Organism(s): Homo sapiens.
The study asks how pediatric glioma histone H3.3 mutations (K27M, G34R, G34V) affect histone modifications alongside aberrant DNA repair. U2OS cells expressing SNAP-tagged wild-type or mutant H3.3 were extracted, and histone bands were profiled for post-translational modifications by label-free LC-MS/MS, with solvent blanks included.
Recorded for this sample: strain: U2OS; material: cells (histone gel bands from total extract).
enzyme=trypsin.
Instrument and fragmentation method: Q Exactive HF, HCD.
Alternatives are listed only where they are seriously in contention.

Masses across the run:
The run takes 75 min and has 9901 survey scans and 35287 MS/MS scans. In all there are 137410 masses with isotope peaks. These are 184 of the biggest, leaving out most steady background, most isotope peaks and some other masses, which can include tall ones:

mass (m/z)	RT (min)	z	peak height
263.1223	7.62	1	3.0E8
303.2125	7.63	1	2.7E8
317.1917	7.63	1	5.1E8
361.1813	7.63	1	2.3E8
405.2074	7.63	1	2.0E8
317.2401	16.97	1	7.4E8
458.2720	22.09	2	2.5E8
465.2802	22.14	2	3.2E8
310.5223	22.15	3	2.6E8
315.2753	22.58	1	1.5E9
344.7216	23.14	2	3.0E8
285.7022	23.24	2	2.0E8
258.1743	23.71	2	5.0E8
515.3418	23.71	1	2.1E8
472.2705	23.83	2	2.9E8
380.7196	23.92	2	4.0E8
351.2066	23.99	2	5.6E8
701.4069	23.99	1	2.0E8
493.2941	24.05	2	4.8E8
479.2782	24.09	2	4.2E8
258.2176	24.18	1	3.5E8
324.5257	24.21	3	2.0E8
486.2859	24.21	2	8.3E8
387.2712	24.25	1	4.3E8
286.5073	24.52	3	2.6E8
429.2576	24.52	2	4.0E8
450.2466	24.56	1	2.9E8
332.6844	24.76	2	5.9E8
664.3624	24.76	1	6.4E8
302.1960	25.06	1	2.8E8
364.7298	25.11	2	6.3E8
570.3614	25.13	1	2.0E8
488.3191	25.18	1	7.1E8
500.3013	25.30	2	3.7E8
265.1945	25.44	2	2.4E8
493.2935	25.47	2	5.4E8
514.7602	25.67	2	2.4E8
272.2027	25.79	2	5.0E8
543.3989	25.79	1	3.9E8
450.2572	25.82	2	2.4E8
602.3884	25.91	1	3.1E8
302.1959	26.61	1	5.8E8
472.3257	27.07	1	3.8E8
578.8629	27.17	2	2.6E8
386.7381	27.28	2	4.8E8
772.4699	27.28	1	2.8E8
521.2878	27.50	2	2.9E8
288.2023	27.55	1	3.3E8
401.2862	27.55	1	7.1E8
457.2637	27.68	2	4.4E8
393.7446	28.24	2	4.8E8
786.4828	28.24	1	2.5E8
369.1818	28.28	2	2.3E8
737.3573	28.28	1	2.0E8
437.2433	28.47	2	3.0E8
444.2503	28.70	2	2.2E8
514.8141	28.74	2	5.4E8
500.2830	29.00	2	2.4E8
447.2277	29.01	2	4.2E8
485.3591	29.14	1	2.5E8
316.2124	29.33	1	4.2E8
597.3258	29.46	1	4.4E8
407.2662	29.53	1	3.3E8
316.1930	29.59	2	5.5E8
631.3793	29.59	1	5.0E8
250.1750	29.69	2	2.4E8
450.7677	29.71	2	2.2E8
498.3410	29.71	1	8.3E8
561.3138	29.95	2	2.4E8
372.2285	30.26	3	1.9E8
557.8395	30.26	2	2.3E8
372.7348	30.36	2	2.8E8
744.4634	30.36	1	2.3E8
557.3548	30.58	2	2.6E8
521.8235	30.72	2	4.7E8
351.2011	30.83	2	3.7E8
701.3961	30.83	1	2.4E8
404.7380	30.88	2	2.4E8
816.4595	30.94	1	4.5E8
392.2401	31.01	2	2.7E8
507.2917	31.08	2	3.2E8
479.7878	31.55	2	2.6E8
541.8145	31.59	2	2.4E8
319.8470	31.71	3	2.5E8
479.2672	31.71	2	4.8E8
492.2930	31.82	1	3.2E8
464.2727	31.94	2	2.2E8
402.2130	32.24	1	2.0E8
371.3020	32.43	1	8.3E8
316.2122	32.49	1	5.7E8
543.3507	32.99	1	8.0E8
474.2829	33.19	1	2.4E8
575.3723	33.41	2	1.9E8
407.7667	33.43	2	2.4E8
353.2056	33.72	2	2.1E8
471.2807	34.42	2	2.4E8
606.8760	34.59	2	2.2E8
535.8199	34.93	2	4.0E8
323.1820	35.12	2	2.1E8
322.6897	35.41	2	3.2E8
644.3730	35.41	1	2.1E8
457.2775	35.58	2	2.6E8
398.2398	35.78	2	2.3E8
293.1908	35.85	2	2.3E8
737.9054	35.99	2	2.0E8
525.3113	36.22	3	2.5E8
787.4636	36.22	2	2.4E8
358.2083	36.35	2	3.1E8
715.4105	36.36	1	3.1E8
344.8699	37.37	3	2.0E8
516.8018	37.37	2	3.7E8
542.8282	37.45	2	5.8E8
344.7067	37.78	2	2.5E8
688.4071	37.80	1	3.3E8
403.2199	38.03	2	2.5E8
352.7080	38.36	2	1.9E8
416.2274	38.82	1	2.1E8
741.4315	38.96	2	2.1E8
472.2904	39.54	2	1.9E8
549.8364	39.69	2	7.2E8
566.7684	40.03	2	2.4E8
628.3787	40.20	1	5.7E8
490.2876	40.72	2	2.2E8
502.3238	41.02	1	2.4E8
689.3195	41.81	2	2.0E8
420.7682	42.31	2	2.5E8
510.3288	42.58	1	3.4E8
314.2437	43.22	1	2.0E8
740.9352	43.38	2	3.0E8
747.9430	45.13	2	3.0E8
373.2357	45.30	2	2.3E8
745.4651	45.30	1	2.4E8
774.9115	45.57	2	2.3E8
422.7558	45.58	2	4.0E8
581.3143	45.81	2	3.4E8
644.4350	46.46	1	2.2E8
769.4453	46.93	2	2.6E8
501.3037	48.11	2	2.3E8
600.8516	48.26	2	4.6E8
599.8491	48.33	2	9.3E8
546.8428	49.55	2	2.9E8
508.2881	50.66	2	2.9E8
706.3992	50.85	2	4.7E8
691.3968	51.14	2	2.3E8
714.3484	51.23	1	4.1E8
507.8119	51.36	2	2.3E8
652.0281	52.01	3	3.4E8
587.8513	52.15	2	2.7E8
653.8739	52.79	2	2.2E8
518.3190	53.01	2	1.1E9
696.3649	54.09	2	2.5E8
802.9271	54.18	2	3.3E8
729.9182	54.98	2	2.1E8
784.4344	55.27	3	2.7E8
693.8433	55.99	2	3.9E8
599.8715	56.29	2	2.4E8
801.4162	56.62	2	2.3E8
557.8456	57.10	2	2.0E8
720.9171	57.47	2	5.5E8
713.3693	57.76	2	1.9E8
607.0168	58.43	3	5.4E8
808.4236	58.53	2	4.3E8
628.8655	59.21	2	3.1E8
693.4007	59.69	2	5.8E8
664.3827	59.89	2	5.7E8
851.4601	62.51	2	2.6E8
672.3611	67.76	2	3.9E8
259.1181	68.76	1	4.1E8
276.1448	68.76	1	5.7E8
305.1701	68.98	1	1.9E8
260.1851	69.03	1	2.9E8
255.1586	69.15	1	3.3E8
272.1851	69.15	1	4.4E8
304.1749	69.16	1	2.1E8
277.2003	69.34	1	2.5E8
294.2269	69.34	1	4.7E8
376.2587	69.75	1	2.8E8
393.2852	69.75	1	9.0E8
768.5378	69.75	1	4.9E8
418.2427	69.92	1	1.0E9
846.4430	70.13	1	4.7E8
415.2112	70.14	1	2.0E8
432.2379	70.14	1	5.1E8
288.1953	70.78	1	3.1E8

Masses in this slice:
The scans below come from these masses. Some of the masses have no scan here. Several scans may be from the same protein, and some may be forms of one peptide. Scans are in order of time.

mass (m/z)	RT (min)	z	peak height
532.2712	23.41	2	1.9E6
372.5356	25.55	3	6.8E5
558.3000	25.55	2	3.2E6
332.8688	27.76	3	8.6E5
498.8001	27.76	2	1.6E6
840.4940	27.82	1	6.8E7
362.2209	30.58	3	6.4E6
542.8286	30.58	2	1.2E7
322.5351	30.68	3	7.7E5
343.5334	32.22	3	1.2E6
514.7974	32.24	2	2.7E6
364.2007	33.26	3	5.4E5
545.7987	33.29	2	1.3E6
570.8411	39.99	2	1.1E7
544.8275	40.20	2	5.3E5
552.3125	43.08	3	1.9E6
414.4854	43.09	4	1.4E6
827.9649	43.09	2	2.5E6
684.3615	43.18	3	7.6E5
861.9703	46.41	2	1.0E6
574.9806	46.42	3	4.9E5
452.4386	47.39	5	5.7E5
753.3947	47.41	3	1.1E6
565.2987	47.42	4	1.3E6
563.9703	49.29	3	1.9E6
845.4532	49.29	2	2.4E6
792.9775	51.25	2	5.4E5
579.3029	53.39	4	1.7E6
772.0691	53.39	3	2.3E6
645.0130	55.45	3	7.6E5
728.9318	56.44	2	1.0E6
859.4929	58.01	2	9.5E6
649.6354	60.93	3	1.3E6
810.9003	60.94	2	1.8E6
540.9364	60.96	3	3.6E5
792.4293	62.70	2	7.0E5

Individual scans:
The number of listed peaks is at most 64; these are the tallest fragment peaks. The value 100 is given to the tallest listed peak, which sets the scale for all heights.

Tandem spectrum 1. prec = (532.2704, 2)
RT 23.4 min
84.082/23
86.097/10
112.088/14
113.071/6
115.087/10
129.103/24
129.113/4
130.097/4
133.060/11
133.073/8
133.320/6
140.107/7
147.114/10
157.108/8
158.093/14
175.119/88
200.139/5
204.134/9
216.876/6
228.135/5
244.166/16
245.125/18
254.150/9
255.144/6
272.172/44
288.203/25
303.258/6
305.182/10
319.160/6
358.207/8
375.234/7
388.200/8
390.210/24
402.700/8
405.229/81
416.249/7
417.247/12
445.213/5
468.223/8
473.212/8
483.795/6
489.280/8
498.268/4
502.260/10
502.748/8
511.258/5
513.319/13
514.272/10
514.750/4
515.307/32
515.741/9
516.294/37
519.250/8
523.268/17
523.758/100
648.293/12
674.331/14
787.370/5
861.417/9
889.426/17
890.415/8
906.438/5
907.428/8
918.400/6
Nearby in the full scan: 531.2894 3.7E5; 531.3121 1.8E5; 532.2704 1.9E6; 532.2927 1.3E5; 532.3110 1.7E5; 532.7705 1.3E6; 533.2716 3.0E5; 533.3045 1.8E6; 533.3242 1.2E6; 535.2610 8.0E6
Suggested sequence: KMREESGAR (secure, 99%)
Protein: Poly(rC)-binding protein 2 (PCBP2, Q15366) (or a close relative)
Fragment annotation: imm(K-NH3) at 84.082, imm(R-NH3) at 112.088, imm(R) at 129.113, y1-H2O at 157.108, y1-NH3 at 158.093, y1 at 175.119, y4 at 390.210, y7(2+) at 402.700, b3 at 416.249, b8(2+) at 445.213, y8(2+) at 468.223, y5 at 519.250, prec-H2O(2+) at 523.268, prec-NH3(2+) at 523.758, y6 at 648.293, b5 at 674.331, y7-NH3 at 787.370, b8 at 889.426, y8-NH3 at 918.400

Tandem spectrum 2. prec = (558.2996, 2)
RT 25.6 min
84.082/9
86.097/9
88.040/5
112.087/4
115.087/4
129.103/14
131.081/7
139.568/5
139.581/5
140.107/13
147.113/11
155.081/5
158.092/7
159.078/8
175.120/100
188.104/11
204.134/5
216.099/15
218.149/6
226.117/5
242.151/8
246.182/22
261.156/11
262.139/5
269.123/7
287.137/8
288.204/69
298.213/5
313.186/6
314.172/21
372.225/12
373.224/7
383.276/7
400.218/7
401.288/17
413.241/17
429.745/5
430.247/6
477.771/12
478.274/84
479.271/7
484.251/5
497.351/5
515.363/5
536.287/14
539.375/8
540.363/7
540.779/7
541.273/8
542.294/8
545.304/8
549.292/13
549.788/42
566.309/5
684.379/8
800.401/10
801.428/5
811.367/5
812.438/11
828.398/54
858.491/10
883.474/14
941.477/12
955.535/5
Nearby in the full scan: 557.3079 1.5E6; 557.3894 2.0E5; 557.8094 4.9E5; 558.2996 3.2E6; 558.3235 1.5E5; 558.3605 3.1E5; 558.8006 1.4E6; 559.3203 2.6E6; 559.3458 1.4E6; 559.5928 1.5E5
Suggested sequence: NTAQRQEIR (probable, 95%)
Protein: Annexin A4 (ANXA4, P09525)
Fragment annotation: imm(L/I) at 86.097, imm(R-NH3) at 112.087, y1-NH3 at 158.092, y1 at 175.120, a2 at 188.104, b2 at 216.099, b3-H2O at 269.123, b3 at 287.137, y2 at 288.204, y3-NH3 at 400.218, y4 at 545.304, prec-H2O(2+) at 549.292, prec-NH3(2+) at 549.788, y5-NH3 at 684.379, a7 at 800.401, b7-NH3 at 811.367, y6-NH3 at 812.438, b7 at 828.398, y7-NH3 at 883.474, b8 at 941.477

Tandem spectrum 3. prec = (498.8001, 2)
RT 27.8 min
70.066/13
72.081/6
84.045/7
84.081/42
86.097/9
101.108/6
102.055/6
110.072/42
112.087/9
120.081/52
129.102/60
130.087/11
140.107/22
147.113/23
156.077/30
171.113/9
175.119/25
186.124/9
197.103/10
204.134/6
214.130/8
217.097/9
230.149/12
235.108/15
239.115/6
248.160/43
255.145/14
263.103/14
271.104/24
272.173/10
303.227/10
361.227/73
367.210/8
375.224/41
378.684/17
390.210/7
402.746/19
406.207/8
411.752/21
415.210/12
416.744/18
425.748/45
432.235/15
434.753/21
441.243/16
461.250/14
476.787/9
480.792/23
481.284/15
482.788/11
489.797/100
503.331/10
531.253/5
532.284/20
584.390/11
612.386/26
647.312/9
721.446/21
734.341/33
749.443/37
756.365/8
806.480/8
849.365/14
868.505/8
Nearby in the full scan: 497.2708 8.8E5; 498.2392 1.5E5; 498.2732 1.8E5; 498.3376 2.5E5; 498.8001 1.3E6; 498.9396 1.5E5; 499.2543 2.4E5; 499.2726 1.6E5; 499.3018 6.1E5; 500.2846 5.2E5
Suggested sequence: GRLTK[+56.0262]HTK (probable, 90%)
Protein: Large ribosomal subunit protein eL36 (RPL36, Q9Y3U8)
Fragment annotation: imm(K-NH3) at 84.081, imm(L/I) at 86.097, imm(K) at 101.108, imm(H) at 110.072, imm(R-NH3) at 112.087, y1-H2O at 129.102, y1-NH3 at 130.087, y1 at 147.113, b2-NH3 at 197.103, b2 at 214.130, y2-H2O at 230.149, y2 at 248.160, y3-H2O at 367.210, b6(2+) at 375.224, b7-H2O(2+) at 416.744, b7(2+) at 425.748, prec-H2O(2+) at 489.797, a5 at 584.390, b5 at 612.386, a6 at 721.446, b6 at 749.443

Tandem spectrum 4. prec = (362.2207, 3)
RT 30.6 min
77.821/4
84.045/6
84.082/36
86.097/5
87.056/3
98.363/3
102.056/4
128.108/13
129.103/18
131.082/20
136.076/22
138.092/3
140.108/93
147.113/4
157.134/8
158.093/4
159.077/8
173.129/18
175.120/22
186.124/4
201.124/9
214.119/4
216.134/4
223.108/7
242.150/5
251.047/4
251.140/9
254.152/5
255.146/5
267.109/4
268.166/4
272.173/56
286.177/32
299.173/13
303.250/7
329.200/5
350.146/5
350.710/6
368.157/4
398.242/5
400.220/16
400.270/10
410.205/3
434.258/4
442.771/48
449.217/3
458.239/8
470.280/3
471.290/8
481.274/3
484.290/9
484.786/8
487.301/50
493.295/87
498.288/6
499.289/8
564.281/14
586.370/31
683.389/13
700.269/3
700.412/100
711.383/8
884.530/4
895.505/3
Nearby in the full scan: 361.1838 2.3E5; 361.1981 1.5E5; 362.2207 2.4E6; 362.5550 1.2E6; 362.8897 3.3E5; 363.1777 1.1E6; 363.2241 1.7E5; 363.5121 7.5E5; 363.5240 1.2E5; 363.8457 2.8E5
Suggested sequence: VTK[+56.0262]NVSKPR (probable, 90%)
Protein: Large ribosomal subunit protein eL36 (RPL36, Q9Y3U8)
Fragment annotation: imm(K-NH3) at 84.082, imm(N) at 87.056, y1-NH3 at 158.093, a2 at 173.129, y1 at 175.120, internal NV-CO at 186.124, b2 at 201.124, internal NV at 214.119, internal SK at 216.134, y2-NH3 at 255.146, internal TK[+56.0262]-H2O at 268.166, y2 at 272.173, internal TK[+56.0262] at 286.177, internal K[+56.0262]N at 299.173, y8(3+) at 329.200, y6(2+) at 350.710, b7-H2O(2+) at 398.242, internal TK[+56.0262]N at 400.220, y3 at 400.270, y7-NH3(2+) at 434.258, y7(2+) at 442.771, b4-H2O at 481.274, y8-H2O(2+) at 484.290, y8-NH3(2+) at 484.786, y4 at 487.301, y8(2+) at 493.295, b4 at 499.289, y5 at 586.370, y6-NH3 at 683.389, y6 at 700.412, y7 at 884.530

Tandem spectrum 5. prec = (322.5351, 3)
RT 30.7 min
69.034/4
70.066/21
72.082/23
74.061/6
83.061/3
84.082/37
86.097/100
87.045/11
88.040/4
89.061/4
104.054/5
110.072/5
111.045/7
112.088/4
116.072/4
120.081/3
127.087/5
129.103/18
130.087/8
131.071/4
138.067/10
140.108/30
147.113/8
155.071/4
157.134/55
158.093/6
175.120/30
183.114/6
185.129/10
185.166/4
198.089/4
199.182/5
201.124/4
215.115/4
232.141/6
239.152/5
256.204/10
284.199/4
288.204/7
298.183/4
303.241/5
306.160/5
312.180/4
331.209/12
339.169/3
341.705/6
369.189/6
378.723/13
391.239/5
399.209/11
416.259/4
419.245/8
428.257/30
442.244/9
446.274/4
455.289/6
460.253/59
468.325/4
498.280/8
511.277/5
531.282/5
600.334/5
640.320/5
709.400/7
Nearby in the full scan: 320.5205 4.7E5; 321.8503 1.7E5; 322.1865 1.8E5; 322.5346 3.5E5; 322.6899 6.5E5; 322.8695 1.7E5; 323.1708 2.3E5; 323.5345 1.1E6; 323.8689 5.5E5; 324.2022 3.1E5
Suggested sequence: K[+56.0262]VK[+56.0262]VSHR (favoured, 70%)
Protein: Regulator of chromosome condensation (RCC1, P18754), if the peptide is right
Fragment annotation: imm(V) at 72.082, imm(H) at 110.072, imm(R-NH3) at 112.088, a1 at 157.134, y1-NH3 at 158.093, y1 at 175.120, a2 at 256.204, b2 at 284.199, y2 at 312.180, y5(2+) at 341.705, y6(2+) at 391.239, y3 at 399.209, b3 at 468.325, y4 at 498.280

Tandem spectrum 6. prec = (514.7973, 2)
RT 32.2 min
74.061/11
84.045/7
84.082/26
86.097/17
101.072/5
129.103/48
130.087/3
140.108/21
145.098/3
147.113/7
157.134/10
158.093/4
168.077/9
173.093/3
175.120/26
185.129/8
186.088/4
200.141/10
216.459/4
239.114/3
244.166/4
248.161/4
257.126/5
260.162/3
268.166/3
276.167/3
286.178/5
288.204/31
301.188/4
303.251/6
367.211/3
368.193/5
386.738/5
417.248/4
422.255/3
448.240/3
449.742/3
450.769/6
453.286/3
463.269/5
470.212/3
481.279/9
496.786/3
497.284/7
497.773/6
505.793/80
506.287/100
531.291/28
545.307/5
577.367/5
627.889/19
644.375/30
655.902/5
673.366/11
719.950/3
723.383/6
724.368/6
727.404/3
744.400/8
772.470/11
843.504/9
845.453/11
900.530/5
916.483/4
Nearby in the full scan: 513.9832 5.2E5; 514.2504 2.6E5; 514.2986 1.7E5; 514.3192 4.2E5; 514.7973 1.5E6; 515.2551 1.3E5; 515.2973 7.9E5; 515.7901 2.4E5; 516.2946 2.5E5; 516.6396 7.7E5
Suggested sequence: QGAKINEIR (secure, 99%)
Protein: Poly(rC)-binding protein 2 (PCBP2, Q15366)
Fragment annotation: imm(E-H2O) at 84.045, imm(K-NH3) at 84.082, imm(L/I) at 86.097, a1 at 101.072, a2 at 158.093, b2-H2O at 168.077, y1 at 175.120, b2 at 186.088, internal AK at 200.141, b3-H2O at 239.114, b3 at 257.126, y2 at 288.204, b4-H2O at 367.211, b4-NH3 at 368.193, y6(2+) at 386.738, y3 at 417.248, y7(2+) at 422.255, y8(2+) at 450.769, b5-NH3 at 481.279, prec-H2O(2+) at 505.793, prec-NH3(2+) at 506.287, y4 at 531.291, y5 at 644.375, b7-H2O at 723.383, b7-NH3 at 724.368, y6 at 772.470, y7 at 843.504, y8 at 900.530

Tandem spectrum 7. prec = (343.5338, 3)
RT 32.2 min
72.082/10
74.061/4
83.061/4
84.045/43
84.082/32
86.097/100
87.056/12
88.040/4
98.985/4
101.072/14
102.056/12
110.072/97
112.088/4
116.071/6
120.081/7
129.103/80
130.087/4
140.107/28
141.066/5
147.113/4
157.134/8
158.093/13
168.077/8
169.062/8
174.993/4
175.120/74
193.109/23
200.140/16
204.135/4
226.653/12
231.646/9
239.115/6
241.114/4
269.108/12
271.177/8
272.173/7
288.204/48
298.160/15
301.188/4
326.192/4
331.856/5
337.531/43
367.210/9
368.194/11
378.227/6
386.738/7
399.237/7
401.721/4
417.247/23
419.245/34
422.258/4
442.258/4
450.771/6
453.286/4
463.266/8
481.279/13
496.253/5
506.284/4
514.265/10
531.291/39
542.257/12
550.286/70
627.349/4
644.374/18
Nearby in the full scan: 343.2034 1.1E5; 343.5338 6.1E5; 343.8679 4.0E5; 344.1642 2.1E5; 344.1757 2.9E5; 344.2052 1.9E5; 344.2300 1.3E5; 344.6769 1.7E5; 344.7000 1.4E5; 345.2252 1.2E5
The same neutral mass as scan 6, in a different charge state and at about the same time. The peaks in common include that scan's y1, y2, y3, y4, y5, y6(2+), y7(2+) and y8(2+).
Suggested sequence: QGAKINEIR (secure, 99%)
Protein: Poly(rC)-binding protein 2 (PCBP2, Q15366)
Fragment annotation: imm(E-H2O) at 84.045, imm(K-NH3) at 84.082, imm(L/I) at 86.097, imm(N) at 87.056, a1 at 101.072, imm(E) at 102.056, imm(R-NH3) at 112.088, a2 at 158.093, b2-H2O at 168.077, b2-NH3 at 169.062, y1 at 175.120, internal AK at 200.140, b3-H2O at 239.115, y2-NH3 at 271.177, y2 at 288.204, prec-H2O(3+) at 337.531, b4-H2O at 367.210, b4-NH3 at 368.194, y6-NH3(2+) at 378.227, y6(2+) at 386.738, y3-H2O at 399.237, y3 at 417.247, y7(2+) at 422.258, y8-NH3(2+) at 442.258, y8(2+) at 450.771, b5-NH3 at 481.279, y4-NH3 at 514.265, y4 at 531.291, y5-NH3 at 627.349, y5 at 644.374

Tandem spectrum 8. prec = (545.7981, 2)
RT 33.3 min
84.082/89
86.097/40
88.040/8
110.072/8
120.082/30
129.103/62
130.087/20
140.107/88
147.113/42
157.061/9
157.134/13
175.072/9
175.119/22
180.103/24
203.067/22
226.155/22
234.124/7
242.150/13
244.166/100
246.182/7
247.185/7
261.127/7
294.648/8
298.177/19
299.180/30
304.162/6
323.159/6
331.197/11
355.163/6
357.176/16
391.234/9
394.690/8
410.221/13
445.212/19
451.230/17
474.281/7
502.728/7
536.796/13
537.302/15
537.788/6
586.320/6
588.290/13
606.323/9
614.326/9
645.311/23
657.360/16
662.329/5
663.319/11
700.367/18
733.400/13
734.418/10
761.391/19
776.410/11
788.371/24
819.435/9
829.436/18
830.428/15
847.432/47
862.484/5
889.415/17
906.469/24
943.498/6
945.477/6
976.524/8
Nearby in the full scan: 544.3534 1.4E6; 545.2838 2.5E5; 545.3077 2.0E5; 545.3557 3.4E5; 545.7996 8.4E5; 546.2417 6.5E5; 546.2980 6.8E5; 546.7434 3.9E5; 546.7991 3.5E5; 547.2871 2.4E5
Suggested sequence: K[+56.0262]GDKTNFPK (probable, 85%)
Protein: Peptidyl-prolyl cis-trans isomerase FKBP3 (FKBP3, Q00688)
Fragment annotation: imm(K-NH3) at 84.082, imm(D) at 88.040, imm(F) at 120.082, y1-H2O at 129.103, y1-NH3 at 130.087, y1 at 147.113, a1 at 157.134, y2-H2O at 226.155, b2 at 242.150, y2 at 244.166, b3 at 357.176, y3 at 391.234, prec-H2O(2+) at 536.796, prec-H2O(2+) 13C at 537.302, b5 at 586.320, y5 at 606.323, b6 at 700.367, y6 at 734.418, a7 at 819.435, b7 at 847.432, y8 at 906.469

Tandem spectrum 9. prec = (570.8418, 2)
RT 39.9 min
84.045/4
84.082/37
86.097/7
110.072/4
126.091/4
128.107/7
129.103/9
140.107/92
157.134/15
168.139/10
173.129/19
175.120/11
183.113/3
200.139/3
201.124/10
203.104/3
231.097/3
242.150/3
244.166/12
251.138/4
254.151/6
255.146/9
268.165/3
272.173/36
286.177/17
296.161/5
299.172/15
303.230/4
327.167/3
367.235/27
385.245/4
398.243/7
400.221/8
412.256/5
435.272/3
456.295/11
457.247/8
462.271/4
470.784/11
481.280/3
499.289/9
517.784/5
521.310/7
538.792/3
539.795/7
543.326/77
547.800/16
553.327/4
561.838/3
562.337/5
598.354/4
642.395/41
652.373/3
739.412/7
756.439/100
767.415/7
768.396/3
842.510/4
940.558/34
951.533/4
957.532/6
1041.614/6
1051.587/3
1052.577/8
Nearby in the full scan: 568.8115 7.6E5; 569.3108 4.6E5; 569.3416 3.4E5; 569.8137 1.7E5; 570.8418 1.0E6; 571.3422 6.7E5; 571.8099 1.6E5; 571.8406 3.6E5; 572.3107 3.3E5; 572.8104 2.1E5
Compared with scan 4, this peptide measures about 56.03 Da heavier. The peaks in common include that scan's b2, b4, y1 and y2. Shifted by that mass: scan 4's y3 to 456.295, y4 to 543.326, y5 to 642.395, y6 to 756.439, y7 to 940.558.
Suggested sequence: VTK[+56.0262]NVSK[+56.0262]PR (probable, 90%)
Protein: Large ribosomal subunit protein eL36 (RPL36, Q9Y3U8)
Fragment annotation: a2 at 173.129, y1 at 175.120, b2-H2O at 183.113, b2 at 201.124, y2-NH3 at 255.146, internal TK[+56.0262]-H2O at 268.165, y2 at 272.173, internal TK[+56.0262] at 286.177, internal K[+56.0262]N at 299.172, b3-H2O at 367.235, b3 at 385.245, internal K[+56.0262]NV at 398.243, internal TK[+56.0262]N at 400.221, y3 at 456.295, y7-NH3(2+) at 462.271, y7(2+) at 470.784, b4-H2O at 481.280, b4 at 499.289, y8(2+) at 521.310, y4 at 543.326, prec-H2O(2+) at 561.838, b5 at 598.354, y5 at 642.395, y6-NH3 at 739.412, y6 at 756.439, y7 at 940.558, y8 at 1041.614

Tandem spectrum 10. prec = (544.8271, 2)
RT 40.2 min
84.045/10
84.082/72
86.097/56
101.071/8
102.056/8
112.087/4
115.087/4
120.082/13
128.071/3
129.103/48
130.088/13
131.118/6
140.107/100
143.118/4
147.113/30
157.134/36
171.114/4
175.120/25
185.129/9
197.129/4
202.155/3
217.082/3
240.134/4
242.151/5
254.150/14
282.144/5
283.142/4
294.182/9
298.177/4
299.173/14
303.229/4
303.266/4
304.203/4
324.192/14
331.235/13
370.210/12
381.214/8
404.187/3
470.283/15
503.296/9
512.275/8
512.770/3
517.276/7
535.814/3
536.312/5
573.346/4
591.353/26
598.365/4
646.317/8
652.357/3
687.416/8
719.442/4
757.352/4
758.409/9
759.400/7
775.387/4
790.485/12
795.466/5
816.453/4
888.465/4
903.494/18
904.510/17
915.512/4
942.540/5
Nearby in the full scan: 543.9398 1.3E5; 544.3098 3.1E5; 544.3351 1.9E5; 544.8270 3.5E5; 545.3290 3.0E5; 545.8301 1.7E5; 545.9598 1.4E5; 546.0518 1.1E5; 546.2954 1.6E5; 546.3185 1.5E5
Suggested sequence: K[+56.0262]NAKPLSFK (probable, 90%)
Protein: Peptidyl-prolyl cis-trans isomerase FKBP3 (FKBP3, Q00688)
Fragment annotation: imm(K-NH3) at 84.082, imm(L/I) at 86.097, imm(F) at 120.082, y1-H2O at 129.103, y1-NH3 at 130.088, y1 at 147.113, a1 at 157.134, b2-NH3 at 282.144, y2 at 294.182, b5(2+) at 298.177, b2 at 299.173, b3 at 370.210, y3 at 381.214, prec-H2O(2+) at 535.814, prec-NH3(2+) at 536.312, y5-H2O at 573.346, y5 at 591.353, y6 at 719.442, y7 at 790.485, b7 at 795.466, b8 at 942.540

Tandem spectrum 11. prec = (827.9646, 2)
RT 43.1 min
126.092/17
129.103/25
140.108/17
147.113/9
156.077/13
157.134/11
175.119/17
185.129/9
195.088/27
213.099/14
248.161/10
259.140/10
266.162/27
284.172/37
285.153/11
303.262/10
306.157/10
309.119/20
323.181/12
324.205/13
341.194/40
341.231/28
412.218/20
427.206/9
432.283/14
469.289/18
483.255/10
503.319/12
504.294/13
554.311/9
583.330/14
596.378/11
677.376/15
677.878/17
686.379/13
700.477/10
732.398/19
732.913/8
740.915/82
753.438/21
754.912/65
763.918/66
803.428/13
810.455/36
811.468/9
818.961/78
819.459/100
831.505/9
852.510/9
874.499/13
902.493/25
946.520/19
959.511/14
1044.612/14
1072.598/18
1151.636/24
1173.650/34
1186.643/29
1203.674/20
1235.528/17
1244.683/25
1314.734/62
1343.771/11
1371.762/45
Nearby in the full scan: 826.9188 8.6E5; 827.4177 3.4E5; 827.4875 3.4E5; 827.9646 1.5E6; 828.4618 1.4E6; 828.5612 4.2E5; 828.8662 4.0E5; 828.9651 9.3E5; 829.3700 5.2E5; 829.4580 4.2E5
Suggested sequence: ALRYPMAVGLNKGHK (secure, 99%)
Protein: Large ribosomal subunit protein eL36 (RPL36, Q9Y3U8)
Fragment annotation: y1-H2O at 129.103, y1 at 147.113, a2 at 157.134, b2 at 185.129, internal GH at 195.088, y2-H2O at 266.162, y2 at 284.172, y3-H2O at 323.181, b3-NH3 at 324.205, y3 at 341.194, b3 at 341.231, y4 at 469.289, b4 at 504.294, y5 at 583.330, b13-H2O(2+) at 677.376, b13-NH3(2+) at 677.878, b13(2+) at 686.379, y7 at 753.438, b14(2+) at 754.912, b7 at 803.428, prec-H2O(2+) at 818.961, prec-NH3(2+) at 819.459, y8 at 852.510, a8 at 874.499, b8 at 902.493, b9 at 959.511, a10 at 1044.612, b10 at 1072.598, y11 at 1151.636, b11 at 1186.643, b12 at 1314.734, a13 at 1343.771, b13 at 1371.762

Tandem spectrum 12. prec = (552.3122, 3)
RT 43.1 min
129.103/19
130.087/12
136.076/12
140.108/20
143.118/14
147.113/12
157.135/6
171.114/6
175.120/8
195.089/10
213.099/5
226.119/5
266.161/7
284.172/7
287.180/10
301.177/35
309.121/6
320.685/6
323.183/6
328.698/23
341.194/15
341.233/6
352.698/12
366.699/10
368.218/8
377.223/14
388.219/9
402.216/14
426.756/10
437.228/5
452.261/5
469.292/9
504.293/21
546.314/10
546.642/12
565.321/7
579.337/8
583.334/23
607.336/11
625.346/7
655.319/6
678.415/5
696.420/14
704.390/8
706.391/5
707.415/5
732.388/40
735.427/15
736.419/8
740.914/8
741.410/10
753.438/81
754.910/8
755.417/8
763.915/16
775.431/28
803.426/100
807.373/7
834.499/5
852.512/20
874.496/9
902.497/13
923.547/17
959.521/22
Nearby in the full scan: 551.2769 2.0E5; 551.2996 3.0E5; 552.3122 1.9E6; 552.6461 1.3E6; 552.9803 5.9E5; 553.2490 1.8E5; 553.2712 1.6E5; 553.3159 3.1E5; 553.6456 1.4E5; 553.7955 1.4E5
The same neutral mass as scan 11, at another charge and at about the same time. Recurring here: scan 11's b14(2+), y1, y2, y3, y4, y5, y7 and y8.
Suggested sequence: ALRYPMAVGLNKGHK (secure, 99%)
Protein: Large ribosomal subunit protein eL36 (RPL36, Q9Y3U8)
Fragment annotation: y1-H2O at 129.103, y1-NH3 at 130.087, imm(Y) at 136.076, internal AV-CO at 143.118, y1 at 147.113, a2 at 157.135, internal AV at 171.114, internal GH at 195.089, y2-H2O at 266.161, y2 at 284.172, b5(2+) at 301.177, y3-H2O at 323.183, y3 at 341.194, b3 at 341.233, b6(2+) at 366.699, y7(2+) at 377.223, b7(2+) at 402.216, y8(2+) at 426.756, internal NKGH at 437.228, y4-NH3 at 452.261, y4 at 469.292, b4 at 504.293, prec-H2O(3+) at 546.314, prec-NH3(3+) at 546.642, y5 at 583.334, y6 at 696.420, a6 at 704.390, b6 at 732.388, y7-NH3 at 736.419, y7 at 753.438, b14(2+) at 754.910, b14(2+) 13C at 755.417, a7 at 775.431, b7 at 803.426, y8 at 852.512, a8 at 874.496, b8 at 902.497, y9 at 923.547, b9 at 959.521

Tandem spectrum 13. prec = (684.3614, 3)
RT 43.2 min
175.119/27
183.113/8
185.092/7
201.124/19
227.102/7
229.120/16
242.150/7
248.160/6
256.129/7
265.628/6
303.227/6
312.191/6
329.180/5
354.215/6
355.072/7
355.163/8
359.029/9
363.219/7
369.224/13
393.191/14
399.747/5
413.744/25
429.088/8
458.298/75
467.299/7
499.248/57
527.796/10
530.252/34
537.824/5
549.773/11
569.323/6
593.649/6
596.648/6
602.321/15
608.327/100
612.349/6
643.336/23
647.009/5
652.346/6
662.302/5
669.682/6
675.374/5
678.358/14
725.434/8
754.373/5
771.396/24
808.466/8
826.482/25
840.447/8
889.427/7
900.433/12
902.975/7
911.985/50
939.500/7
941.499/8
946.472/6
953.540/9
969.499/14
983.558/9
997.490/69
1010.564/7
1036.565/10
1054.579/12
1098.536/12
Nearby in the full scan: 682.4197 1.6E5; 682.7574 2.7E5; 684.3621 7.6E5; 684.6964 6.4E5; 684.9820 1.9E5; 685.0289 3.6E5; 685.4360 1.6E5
Suggested sequence: IDPTREKLTPEQLHSMR (secure, 99%)
Protein: Cytochrome c oxidase assembly factor 3 homolog, mitochondrial (COA3, Q9Y2R0)
Fragment annotation: y1 at 175.119, a2 at 201.124, internal PE at 227.102, b2 at 229.120, internal QL at 242.150, y4(2+) at 265.628, internal LTP at 312.191, internal PEQ at 355.163, y3 at 393.191, y8(2+) at 499.248, b9(2+) at 527.796, y4 at 530.252, y9(2+) at 549.773, y15(3+) at 608.327, internal PTREK at 612.349, y5 at 643.336, prec-H2O(3+) at 678.358, internal PTREKL at 725.434, y6-NH3 at 754.373, y6 at 771.396, b7 at 840.447, y7 at 900.433, y15-H2O(2+) at 902.975, y15(2+) at 911.985, b8 at 953.540, y16(2+) at 969.499, y8 at 997.490, b9-H2O at 1036.565, b9 at 1054.579, y9 at 1098.536

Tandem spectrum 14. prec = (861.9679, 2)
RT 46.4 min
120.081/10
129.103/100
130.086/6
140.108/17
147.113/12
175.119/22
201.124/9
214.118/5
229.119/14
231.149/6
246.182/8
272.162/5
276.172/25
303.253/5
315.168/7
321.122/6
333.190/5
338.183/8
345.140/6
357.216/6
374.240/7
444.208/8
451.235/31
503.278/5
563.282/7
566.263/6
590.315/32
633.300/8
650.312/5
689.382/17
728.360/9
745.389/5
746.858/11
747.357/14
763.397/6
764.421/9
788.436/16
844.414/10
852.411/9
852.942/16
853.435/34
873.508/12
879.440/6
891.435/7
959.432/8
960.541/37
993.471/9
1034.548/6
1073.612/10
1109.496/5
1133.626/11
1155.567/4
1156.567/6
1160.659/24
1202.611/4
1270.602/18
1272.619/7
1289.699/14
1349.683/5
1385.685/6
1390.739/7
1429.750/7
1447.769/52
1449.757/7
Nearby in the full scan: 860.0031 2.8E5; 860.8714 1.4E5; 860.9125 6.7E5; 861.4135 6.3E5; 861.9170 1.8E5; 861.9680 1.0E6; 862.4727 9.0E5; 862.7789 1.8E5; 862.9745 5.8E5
Suggested sequence: FKGTESISK[+56.0262]VSEQVK (probable, 90%)
Protein: Peptidyl-prolyl cis-trans isomerase FKBP3 (FKBP3, Q00688)
Fragment annotation: imm(F) at 120.081, y1-H2O at 129.103, y1-NH3 at 130.086, y1 at 147.113, internal SI at 201.124, y2 at 246.182, internal SK[+56.0262] at 272.162, b2 at 276.172, b3 at 333.190, internal SEQ at 345.140, y3-NH3 at 357.216, y3 at 374.240, internal VSEQ at 444.208, y4 at 503.278, b5 at 563.282, y5 at 590.315, b6-NH3 at 633.300, b6 at 650.312, y6 at 689.382, b7-H2O at 745.389, b7 at 763.397, y14(2+) at 788.436, y7 at 873.508, y8 at 960.541, b9 at 1034.548, y9 at 1073.612, b10 at 1133.626, y10 at 1160.659, y11 at 1289.699, b12 at 1349.683, y12 at 1390.739, y13-H2O at 1429.750, y13 at 1447.769

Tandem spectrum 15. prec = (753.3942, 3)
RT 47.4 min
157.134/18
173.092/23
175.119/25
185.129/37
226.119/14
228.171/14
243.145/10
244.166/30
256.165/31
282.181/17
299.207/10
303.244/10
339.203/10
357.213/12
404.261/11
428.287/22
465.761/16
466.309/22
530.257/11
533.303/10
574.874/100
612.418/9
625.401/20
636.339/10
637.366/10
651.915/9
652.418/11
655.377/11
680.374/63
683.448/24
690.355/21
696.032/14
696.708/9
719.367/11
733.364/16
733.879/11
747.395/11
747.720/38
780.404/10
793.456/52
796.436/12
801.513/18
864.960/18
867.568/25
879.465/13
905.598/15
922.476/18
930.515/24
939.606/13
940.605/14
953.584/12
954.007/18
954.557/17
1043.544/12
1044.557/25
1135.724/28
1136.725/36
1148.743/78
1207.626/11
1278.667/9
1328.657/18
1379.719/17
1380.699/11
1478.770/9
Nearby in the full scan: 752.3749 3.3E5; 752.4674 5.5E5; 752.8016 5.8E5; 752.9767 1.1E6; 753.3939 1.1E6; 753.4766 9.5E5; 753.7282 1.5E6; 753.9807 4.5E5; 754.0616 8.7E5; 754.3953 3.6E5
Suggested sequence: TANKDHLVTAYNHLFETKR (secure, 99%)
Protein: Peptidyl-prolyl cis-trans isomerase FKBP3 (FKBP3, Q00688)
Fragment annotation: b2 at 173.092, y1 at 175.119, y3 at 404.261, y7(2+) at 465.761, b5 at 530.257, y4 at 533.303, y5 at 680.374, y11(2+) at 690.355, y17(3+) at 696.032, b13(2+) at 733.364, prec-H2O(3+) at 747.395, prec-NH3(3+) at 747.720, b7 at 780.404, y6 at 793.456, y13(2+) at 796.436, y14(2+) at 864.960, b8 at 879.465, y15(2+) at 922.476, y7 at 930.515, y17(2+) at 1043.544, y8 at 1044.557, y9 at 1207.626, y10 at 1278.667, b12 at 1328.657, y11 at 1379.719, y12 at 1478.770

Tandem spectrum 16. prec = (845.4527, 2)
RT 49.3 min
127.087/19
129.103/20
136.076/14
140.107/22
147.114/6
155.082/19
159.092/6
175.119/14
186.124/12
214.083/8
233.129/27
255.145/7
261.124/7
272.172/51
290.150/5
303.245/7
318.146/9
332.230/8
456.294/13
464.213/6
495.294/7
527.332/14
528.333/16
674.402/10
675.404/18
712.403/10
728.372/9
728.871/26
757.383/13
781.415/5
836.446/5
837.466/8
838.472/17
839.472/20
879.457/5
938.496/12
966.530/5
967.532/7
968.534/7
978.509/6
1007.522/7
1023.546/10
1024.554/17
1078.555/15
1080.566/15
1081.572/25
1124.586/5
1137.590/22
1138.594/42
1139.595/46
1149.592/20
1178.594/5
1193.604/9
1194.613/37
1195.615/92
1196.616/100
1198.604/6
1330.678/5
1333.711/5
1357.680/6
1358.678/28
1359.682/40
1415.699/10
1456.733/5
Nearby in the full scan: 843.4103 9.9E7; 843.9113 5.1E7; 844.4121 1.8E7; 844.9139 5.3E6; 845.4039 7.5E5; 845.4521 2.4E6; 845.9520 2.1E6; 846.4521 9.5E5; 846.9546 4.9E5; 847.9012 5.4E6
Suggested sequence: ARLEIEPEWAYGKK (secure, 98%)
Protein: Peptidyl-prolyl cis-trans isomerase FKBP3 (FKBP3, Q00688)
Fragment annotation: y1-H2O at 129.103, imm(Y) at 136.076, y1 at 147.114, imm(W) at 159.092, y3 at 332.230, y4 at 495.294, b6 at 712.403, prec-H2O(2+) at 836.446, b8 at 938.496, y8 at 978.509, b9 at 1124.586, b10-NH3 at 1178.594, b10 at 1195.615, b10 13C at 1196.616, a11 at 1330.678, b11 at 1358.678, b11 13C at 1359.682, b12 at 1415.699

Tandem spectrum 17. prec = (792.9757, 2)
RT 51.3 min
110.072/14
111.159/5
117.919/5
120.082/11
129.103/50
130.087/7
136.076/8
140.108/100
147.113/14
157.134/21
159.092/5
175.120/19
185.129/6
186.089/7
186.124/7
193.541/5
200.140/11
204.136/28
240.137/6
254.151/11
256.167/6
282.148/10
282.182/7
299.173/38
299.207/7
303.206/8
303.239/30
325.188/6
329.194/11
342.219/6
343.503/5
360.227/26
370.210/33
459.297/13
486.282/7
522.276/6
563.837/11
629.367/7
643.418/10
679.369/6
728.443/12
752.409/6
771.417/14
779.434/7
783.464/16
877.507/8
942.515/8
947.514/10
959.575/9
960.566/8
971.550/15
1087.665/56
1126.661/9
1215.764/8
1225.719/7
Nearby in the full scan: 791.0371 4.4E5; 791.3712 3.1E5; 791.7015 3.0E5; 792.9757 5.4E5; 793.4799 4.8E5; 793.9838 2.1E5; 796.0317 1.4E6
Against scan 10, the neutral mass is about 496.30 Da heavier. Recurring here: that scan's b2, b3 and y1. Moved by the same mass: scan 10's y3 to 877.507 (y8 here), y5 to 1087.665 (y10 here), y6 to 1215.764 (y11 here).
Suggested sequence: K[+56.0262]NAKPLSFK[+56.0262]VGVGK (probable, 85%)
Protein: Peptidyl-prolyl cis-trans isomerase FKBP3 (FKBP3, Q00688)
Fragment annotation: imm(F) at 120.082, y1-H2O at 129.103, y1-NH3 at 130.087, y1 at 147.113, a1 at 157.134, internal NA at 186.089, y2-H2O at 186.124, internal AK at 200.140, y2 at 204.136, internal VGV at 256.167, b2-NH3 at 282.148, b2 at 299.173, y3 at 303.206, a3 at 342.219, y4 at 360.227, b3 at 370.210, y5 at 459.297, b9(2+) at 563.837, internal PLSFK[+56.0262] at 629.367, y6 at 643.418, internal PLSFK[+56.0262]V at 728.443, y8 at 877.507, y10 at 1087.665, b9 at 1126.661, y11 at 1215.764, b10 at 1225.719

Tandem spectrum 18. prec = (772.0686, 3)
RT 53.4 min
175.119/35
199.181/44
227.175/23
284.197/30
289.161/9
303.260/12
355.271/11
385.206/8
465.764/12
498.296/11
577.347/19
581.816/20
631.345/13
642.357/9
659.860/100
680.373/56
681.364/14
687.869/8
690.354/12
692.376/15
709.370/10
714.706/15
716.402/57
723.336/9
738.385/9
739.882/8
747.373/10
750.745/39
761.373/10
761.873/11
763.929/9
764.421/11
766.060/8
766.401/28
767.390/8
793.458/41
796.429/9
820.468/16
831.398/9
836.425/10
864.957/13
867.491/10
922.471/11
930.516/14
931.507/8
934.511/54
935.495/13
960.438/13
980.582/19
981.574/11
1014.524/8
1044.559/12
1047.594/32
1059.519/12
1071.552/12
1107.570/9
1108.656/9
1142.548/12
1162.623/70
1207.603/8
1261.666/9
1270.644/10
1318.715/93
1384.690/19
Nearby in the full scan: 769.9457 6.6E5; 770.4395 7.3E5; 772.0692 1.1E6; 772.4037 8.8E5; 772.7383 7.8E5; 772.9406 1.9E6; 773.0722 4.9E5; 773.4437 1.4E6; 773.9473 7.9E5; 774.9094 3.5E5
Against scan 15, this peptide measures about 56.02 Da heavier. Shared peaks include scan 15's y7, y7(2+), y8, y9, y11(2+), y13(2+), y14(2+) and y15(2+). Moved by the same mass, divided by the ion's charge: scan 15's b7 to 836.425, b8 to 935.495, b12 to 1384.690, b13(2+) to 761.373, y17(2+) to 1071.552.
Suggested sequence: TANK[+56.0262]DHLVTAYNHLFETKR (probable, 90%)
Protein: Peptidyl-prolyl cis-trans isomerase FKBP3 (FKBP3, Q00688)
Fragment annotation: y1 at 175.119, y7(2+) at 465.764, y5 at 680.373, y11-H2O(2+) at 681.364, y11(2+) at 690.354, y17(3+) at 714.706, b6 at 723.336, y18(3+) at 738.385, y12(2+) at 739.882, b13(2+) at 761.373, b13(2+) 13C at 761.873, prec-H2O(3+) at 766.060, prec-NH3(3+) at 766.401, y6 at 793.458, y13(2+) at 796.429, b7 at 836.425, y14(2+) at 864.957, y15(2+) at 922.471, y7 at 930.516, b8 at 935.495, y16(2+) at 1014.524, y8 at 1044.559, y17(2+) at 1071.552, b10 at 1107.570, y9 at 1207.603, b11 at 1270.644, b12 at 1384.690

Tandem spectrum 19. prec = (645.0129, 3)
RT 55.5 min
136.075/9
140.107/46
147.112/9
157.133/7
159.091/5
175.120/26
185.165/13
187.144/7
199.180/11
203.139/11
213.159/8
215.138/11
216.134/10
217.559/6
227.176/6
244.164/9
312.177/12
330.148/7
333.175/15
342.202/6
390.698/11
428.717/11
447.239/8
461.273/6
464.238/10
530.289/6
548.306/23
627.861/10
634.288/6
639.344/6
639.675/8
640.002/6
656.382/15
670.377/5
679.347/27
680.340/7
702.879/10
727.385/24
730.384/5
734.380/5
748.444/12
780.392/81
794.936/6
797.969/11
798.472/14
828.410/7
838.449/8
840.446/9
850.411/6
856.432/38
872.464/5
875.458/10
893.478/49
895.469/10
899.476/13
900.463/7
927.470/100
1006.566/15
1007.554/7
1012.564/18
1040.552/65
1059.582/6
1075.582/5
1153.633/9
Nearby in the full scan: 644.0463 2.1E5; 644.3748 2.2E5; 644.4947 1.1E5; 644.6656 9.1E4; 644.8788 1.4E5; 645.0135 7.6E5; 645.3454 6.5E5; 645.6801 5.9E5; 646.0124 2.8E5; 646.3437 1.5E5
Suggested sequence: VIRGWDEALLTMSKGEK (secure, 99%)
Protein: Peptidyl-prolyl cis-trans isomerase FKBP3 (FKBP3, Q00688)
Fragment annotation: y1 at 147.112, imm(W) at 159.091, a2 at 185.165, internal LT-CO at 187.144, internal LL-CO at 199.180, b2 at 213.159, internal LT at 215.138, internal SK at 216.134, internal LL at 227.176, y3 at 333.175, y7(2+) at 390.698, b7(2+) at 428.717, y8(2+) at 447.239, y4 at 461.273, b8(2+) at 464.238, y5-H2O at 530.289, y5 at 548.306, prec-NH3(3+) at 639.344, prec-NH3(3+) 13C at 639.675, y6 at 679.347, b6 at 727.385, y7 at 780.392, b7 at 856.432, y8-H2O at 875.458, y8 at 893.478, a8 at 899.476, b8 at 927.470, y9 at 1006.566, a9 at 1012.564, b9 at 1040.552, y10-H2O at 1059.582, b10 at 1153.633

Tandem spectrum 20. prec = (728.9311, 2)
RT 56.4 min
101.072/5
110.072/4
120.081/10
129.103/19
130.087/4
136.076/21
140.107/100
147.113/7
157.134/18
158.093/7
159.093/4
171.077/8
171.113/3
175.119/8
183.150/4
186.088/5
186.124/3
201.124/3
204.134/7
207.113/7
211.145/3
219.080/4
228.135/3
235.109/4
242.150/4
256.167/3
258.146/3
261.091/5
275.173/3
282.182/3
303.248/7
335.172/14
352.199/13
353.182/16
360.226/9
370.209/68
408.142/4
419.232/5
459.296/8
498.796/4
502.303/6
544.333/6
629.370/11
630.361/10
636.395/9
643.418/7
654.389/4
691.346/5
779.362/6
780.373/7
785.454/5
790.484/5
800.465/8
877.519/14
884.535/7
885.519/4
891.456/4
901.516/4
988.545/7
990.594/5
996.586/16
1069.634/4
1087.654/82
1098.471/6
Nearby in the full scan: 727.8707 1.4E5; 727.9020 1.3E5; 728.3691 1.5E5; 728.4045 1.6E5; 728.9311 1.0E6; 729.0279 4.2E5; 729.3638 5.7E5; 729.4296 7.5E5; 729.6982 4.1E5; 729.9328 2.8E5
Relative to scan 17, this peptide measures about 128.09 Da lighter. The peaks in common include scan 17's y1, y2, y4, y5, y6, y8 and y10.
Suggested sequence: NAK[+56.0262]PLSFK[+56.0262]VGVGK (probable, 90%)
Protein: Peptidyl-prolyl cis-trans isomerase FKBP3 (FKBP3, Q00688)
Fragment annotation: imm(F) at 120.081, y1-H2O at 129.103, y1-NH3 at 130.087, y1 at 147.113, a2 at 158.093, internal PL-CO at 183.150, b2 at 186.088, y2-H2O at 186.124, internal LS at 201.124, y2 at 204.134, internal SF-CO at 207.113, internal PL at 211.145, internal SF at 235.109, internal AK[+56.0262] at 256.167, internal K[+56.0262]P at 282.182, b3-H2O at 352.199, b3-NH3 at 353.182, y4 at 360.226, b3 at 370.209, internal SFK[+56.0262] at 419.232, y5 at 459.296, y10(2+) at 544.333, internal PLSFK[+56.0262] at 629.370, y11(2+) at 636.395, y6 at 643.418, y7 at 790.484, y8 at 877.519, y9 at 990.594, y10-H2O at 1069.634, y10 at 1087.654

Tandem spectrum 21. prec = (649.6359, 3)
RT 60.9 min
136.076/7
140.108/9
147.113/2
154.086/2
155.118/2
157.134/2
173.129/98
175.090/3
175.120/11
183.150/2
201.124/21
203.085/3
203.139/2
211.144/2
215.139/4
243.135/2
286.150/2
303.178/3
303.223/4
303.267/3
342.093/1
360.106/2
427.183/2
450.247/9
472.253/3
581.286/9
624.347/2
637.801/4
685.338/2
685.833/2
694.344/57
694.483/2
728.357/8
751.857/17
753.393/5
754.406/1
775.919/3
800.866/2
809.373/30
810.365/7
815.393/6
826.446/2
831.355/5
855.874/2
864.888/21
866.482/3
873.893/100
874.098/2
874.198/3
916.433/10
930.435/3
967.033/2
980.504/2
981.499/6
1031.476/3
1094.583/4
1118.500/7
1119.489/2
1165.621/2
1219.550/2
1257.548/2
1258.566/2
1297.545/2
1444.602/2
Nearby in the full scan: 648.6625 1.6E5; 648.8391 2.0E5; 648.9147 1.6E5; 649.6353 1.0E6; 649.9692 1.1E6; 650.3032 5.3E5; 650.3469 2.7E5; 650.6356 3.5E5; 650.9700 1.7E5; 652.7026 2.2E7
Suggested sequence: SLEDDIRSDTSFMFQR (secure, 99%)
Protein: Annexin A4 (ANXA4, P09525)
Fragment annotation: a2 at 173.129, y1 at 175.120, b2 at 201.124, internal LE-CO at 215.139, internal LE at 243.135, y2-NH3 at 286.150, y2 at 303.178, internal EDD-H2O at 342.093, internal EDD at 360.106, b4-H2O at 427.183, y3 at 450.247, internal DIRS at 472.253, y4 at 581.286, y10(2+) at 637.801, y11-H2O(2+) at 685.338, y11-NH3(2+) at 685.833, y11(2+) at 694.344, y5 at 728.357, y12(2+) at 751.857, y13-NH3(2+) at 800.866, y13(2+) at 809.373, y6 at 815.393, y14-H2O(2+) at 864.888, y14(2+) at 873.893, b8 at 916.433, y15(2+) at 930.435, b9 at 1031.476, y9 at 1118.500, b11 at 1219.550

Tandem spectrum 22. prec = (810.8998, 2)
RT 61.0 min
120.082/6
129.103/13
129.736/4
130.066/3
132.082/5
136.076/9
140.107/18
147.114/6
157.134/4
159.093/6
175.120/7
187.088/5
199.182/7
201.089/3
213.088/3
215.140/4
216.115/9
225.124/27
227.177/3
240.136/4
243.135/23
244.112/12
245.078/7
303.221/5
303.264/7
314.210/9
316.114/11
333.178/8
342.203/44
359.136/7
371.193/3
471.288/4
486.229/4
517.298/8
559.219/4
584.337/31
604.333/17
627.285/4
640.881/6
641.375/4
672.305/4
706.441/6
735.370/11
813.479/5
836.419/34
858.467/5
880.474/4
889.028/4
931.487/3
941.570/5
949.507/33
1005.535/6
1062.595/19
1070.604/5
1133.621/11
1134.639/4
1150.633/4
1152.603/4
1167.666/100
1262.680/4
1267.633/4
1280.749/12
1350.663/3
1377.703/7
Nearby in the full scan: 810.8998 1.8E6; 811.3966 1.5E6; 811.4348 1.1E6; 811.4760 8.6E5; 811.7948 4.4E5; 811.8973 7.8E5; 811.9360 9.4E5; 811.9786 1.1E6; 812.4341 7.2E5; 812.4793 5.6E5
Suggested sequence: GWDEALLTMSK[+56.0262]GEK (probable, 90%)
Protein: Peptidyl-prolyl cis-trans isomerase FKBP3 (FKBP3, Q00688)
Fragment annotation: y1-H2O at 129.103, y1 at 147.114, imm(W) at 159.093, a2 at 216.115, b2 at 244.112, internal DEA at 316.114, y3 at 333.178, b3 at 359.136, internal K[+56.0262]GE at 371.193, y4 at 517.298, b5 at 559.219, y5 at 604.333, b6 at 672.305, y6 at 735.370, y7 at 836.419, y8-H2O at 931.487, y8 at 949.507, y9 at 1062.595, y10 at 1133.621, y11 at 1262.680, y12 at 1377.703

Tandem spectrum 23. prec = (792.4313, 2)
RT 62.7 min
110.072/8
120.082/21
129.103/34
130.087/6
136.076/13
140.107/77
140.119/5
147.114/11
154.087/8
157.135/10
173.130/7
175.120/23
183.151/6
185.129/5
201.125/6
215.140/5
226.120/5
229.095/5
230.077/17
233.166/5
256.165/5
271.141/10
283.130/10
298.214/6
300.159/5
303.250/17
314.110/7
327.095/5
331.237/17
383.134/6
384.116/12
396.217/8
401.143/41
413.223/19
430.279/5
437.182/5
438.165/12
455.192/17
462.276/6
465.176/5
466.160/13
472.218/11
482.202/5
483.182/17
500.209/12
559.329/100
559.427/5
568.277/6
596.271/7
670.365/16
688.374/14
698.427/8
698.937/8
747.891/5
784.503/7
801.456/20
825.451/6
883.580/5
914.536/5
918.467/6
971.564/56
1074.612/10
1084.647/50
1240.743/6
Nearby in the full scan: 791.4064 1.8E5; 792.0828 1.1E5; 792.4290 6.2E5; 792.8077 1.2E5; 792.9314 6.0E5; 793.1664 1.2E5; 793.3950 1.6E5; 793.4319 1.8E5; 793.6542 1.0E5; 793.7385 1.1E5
Suggested sequence: DNNGVIGLLEPMK[+56.0262]K (probable, 90%)
Protein: Regulator of chromosome condensation (RCC1, P18754)
Fragment annotation: y1-H2O at 129.103, y1-NH3 at 130.087, y1 at 147.114, internal NN at 229.095, b2 at 230.077, internal NGV at 271.141, b3-NH3 at 327.095, y2 at 331.237, b4-H2O at 383.134, b4-NH3 at 384.116, b4 at 401.143, internal PMK[+56.0262] at 413.223, y3 at 462.276, a5 at 472.218, b5-H2O at 482.202, b5-NH3 at 483.182, b5 at 500.209, y4 at 559.329, b6-NH3 at 596.271, y5-H2O at 670.365, y5 at 688.374, y6 at 801.456, y7 at 914.536, y8 at 971.564, y9 at 1084.647, y11 at 1240.743

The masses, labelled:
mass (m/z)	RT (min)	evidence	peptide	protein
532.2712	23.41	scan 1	KMREESGAR	PCBP2 (or a close relative)
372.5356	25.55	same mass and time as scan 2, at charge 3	NTAQRQEIR	ANXA4
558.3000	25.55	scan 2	NTAQRQEIR	ANXA4
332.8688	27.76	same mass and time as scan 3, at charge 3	GRLTK[+56.0262]HTK	RPL36
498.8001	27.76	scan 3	GRLTK[+56.0262]HTK	RPL36
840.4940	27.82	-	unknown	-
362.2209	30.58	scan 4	VTK[+56.0262]NVSKPR	RPL36
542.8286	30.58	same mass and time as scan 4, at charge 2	VTK[+56.0262]NVSKPR	RPL36
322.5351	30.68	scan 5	K[+56.0262]VK[+56.0262]VSHR (uncertain)	RCC1, if the peptide is right
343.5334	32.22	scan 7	QGAKINEIR	PCBP2
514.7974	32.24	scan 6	QGAKINEIR	PCBP2
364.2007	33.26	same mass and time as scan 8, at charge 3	K[+56.0262]GDKTNFPK	FKBP3
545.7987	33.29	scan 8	K[+56.0262]GDKTNFPK	FKBP3
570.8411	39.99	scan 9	VTK[+56.0262]NVSK[+56.0262]PR	RPL36
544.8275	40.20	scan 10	K[+56.0262]NAKPLSFK	FKBP3
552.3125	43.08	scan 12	ALRYPMAVGLNKGHK	RPL36
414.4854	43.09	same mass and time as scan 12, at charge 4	ALRYPMAVGLNKGHK	RPL36
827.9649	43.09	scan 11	ALRYPMAVGLNKGHK	RPL36
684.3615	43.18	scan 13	IDPTREKLTPEQLHSMR	COA3
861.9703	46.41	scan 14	FKGTESISK[+56.0262]VSEQVK	FKBP3
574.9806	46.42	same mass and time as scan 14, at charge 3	FKGTESISK[+56.0262]VSEQVK	FKBP3
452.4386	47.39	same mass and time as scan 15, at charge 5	TANKDHLVTAYNHLFETKR	FKBP3
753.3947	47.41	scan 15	TANKDHLVTAYNHLFETKR	FKBP3
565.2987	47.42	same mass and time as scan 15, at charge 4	TANKDHLVTAYNHLFETKR	FKBP3
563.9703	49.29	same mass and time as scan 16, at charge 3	ARLEIEPEWAYGKK	FKBP3
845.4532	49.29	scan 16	ARLEIEPEWAYGKK	FKBP3
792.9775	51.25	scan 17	K[+56.0262]NAKPLSFK[+56.0262]VGVGK	FKBP3
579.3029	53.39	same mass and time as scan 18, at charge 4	TANK[+56.0262]DHLVTAYNHLFETKR	FKBP3
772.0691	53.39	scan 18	TANK[+56.0262]DHLVTAYNHLFETKR	FKBP3
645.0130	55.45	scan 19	VIRGWDEALLTMSKGEK	FKBP3
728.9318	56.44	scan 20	NAK[+56.0262]PLSFK[+56.0262]VGVGK	FKBP3
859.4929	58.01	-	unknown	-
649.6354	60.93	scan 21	SLEDDIRSDTSFMFQR	ANXA4
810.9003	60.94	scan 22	GWDEALLTMSK[+56.0262]GEK	FKBP3
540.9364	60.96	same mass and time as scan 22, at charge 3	GWDEALLTMSK[+56.0262]GEK	FKBP3
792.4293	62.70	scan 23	DNNGVIGLLEPMK[+56.0262]K	RCC1

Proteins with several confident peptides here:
- Scans 1, 6 and 7: 2 peptides of Poly(rC)-binding protein 2 (PCBP2, Q15366). These scans cover residues 38-46 and 306-314 of its 365 residues. 1 of the peptides could also come from a close relative.
- Scans 2 and 21: 2 peptides of Annexin A4 (ANXA4, P09525). These scans cover residues 45-53 and 135-150 of its 319 residues.
- Scans 3, 4, 9, 11 and 12: 3 peptides of Large ribosomal subunit protein eL36 (RPL36, Q9Y3U8). These scans cover residues 2-25 and 31-38 of its 105 residues.
- Scans 8, 10, 14, 15, 16, 17, 18, 19, 20 and 22: 9 peptides of Peptidyl-prolyl cis-trans isomerase FKBP3 (FKBP3, Q00688). These scans cover residues 53-86, 118-126 and 157-201 of its 224 residues.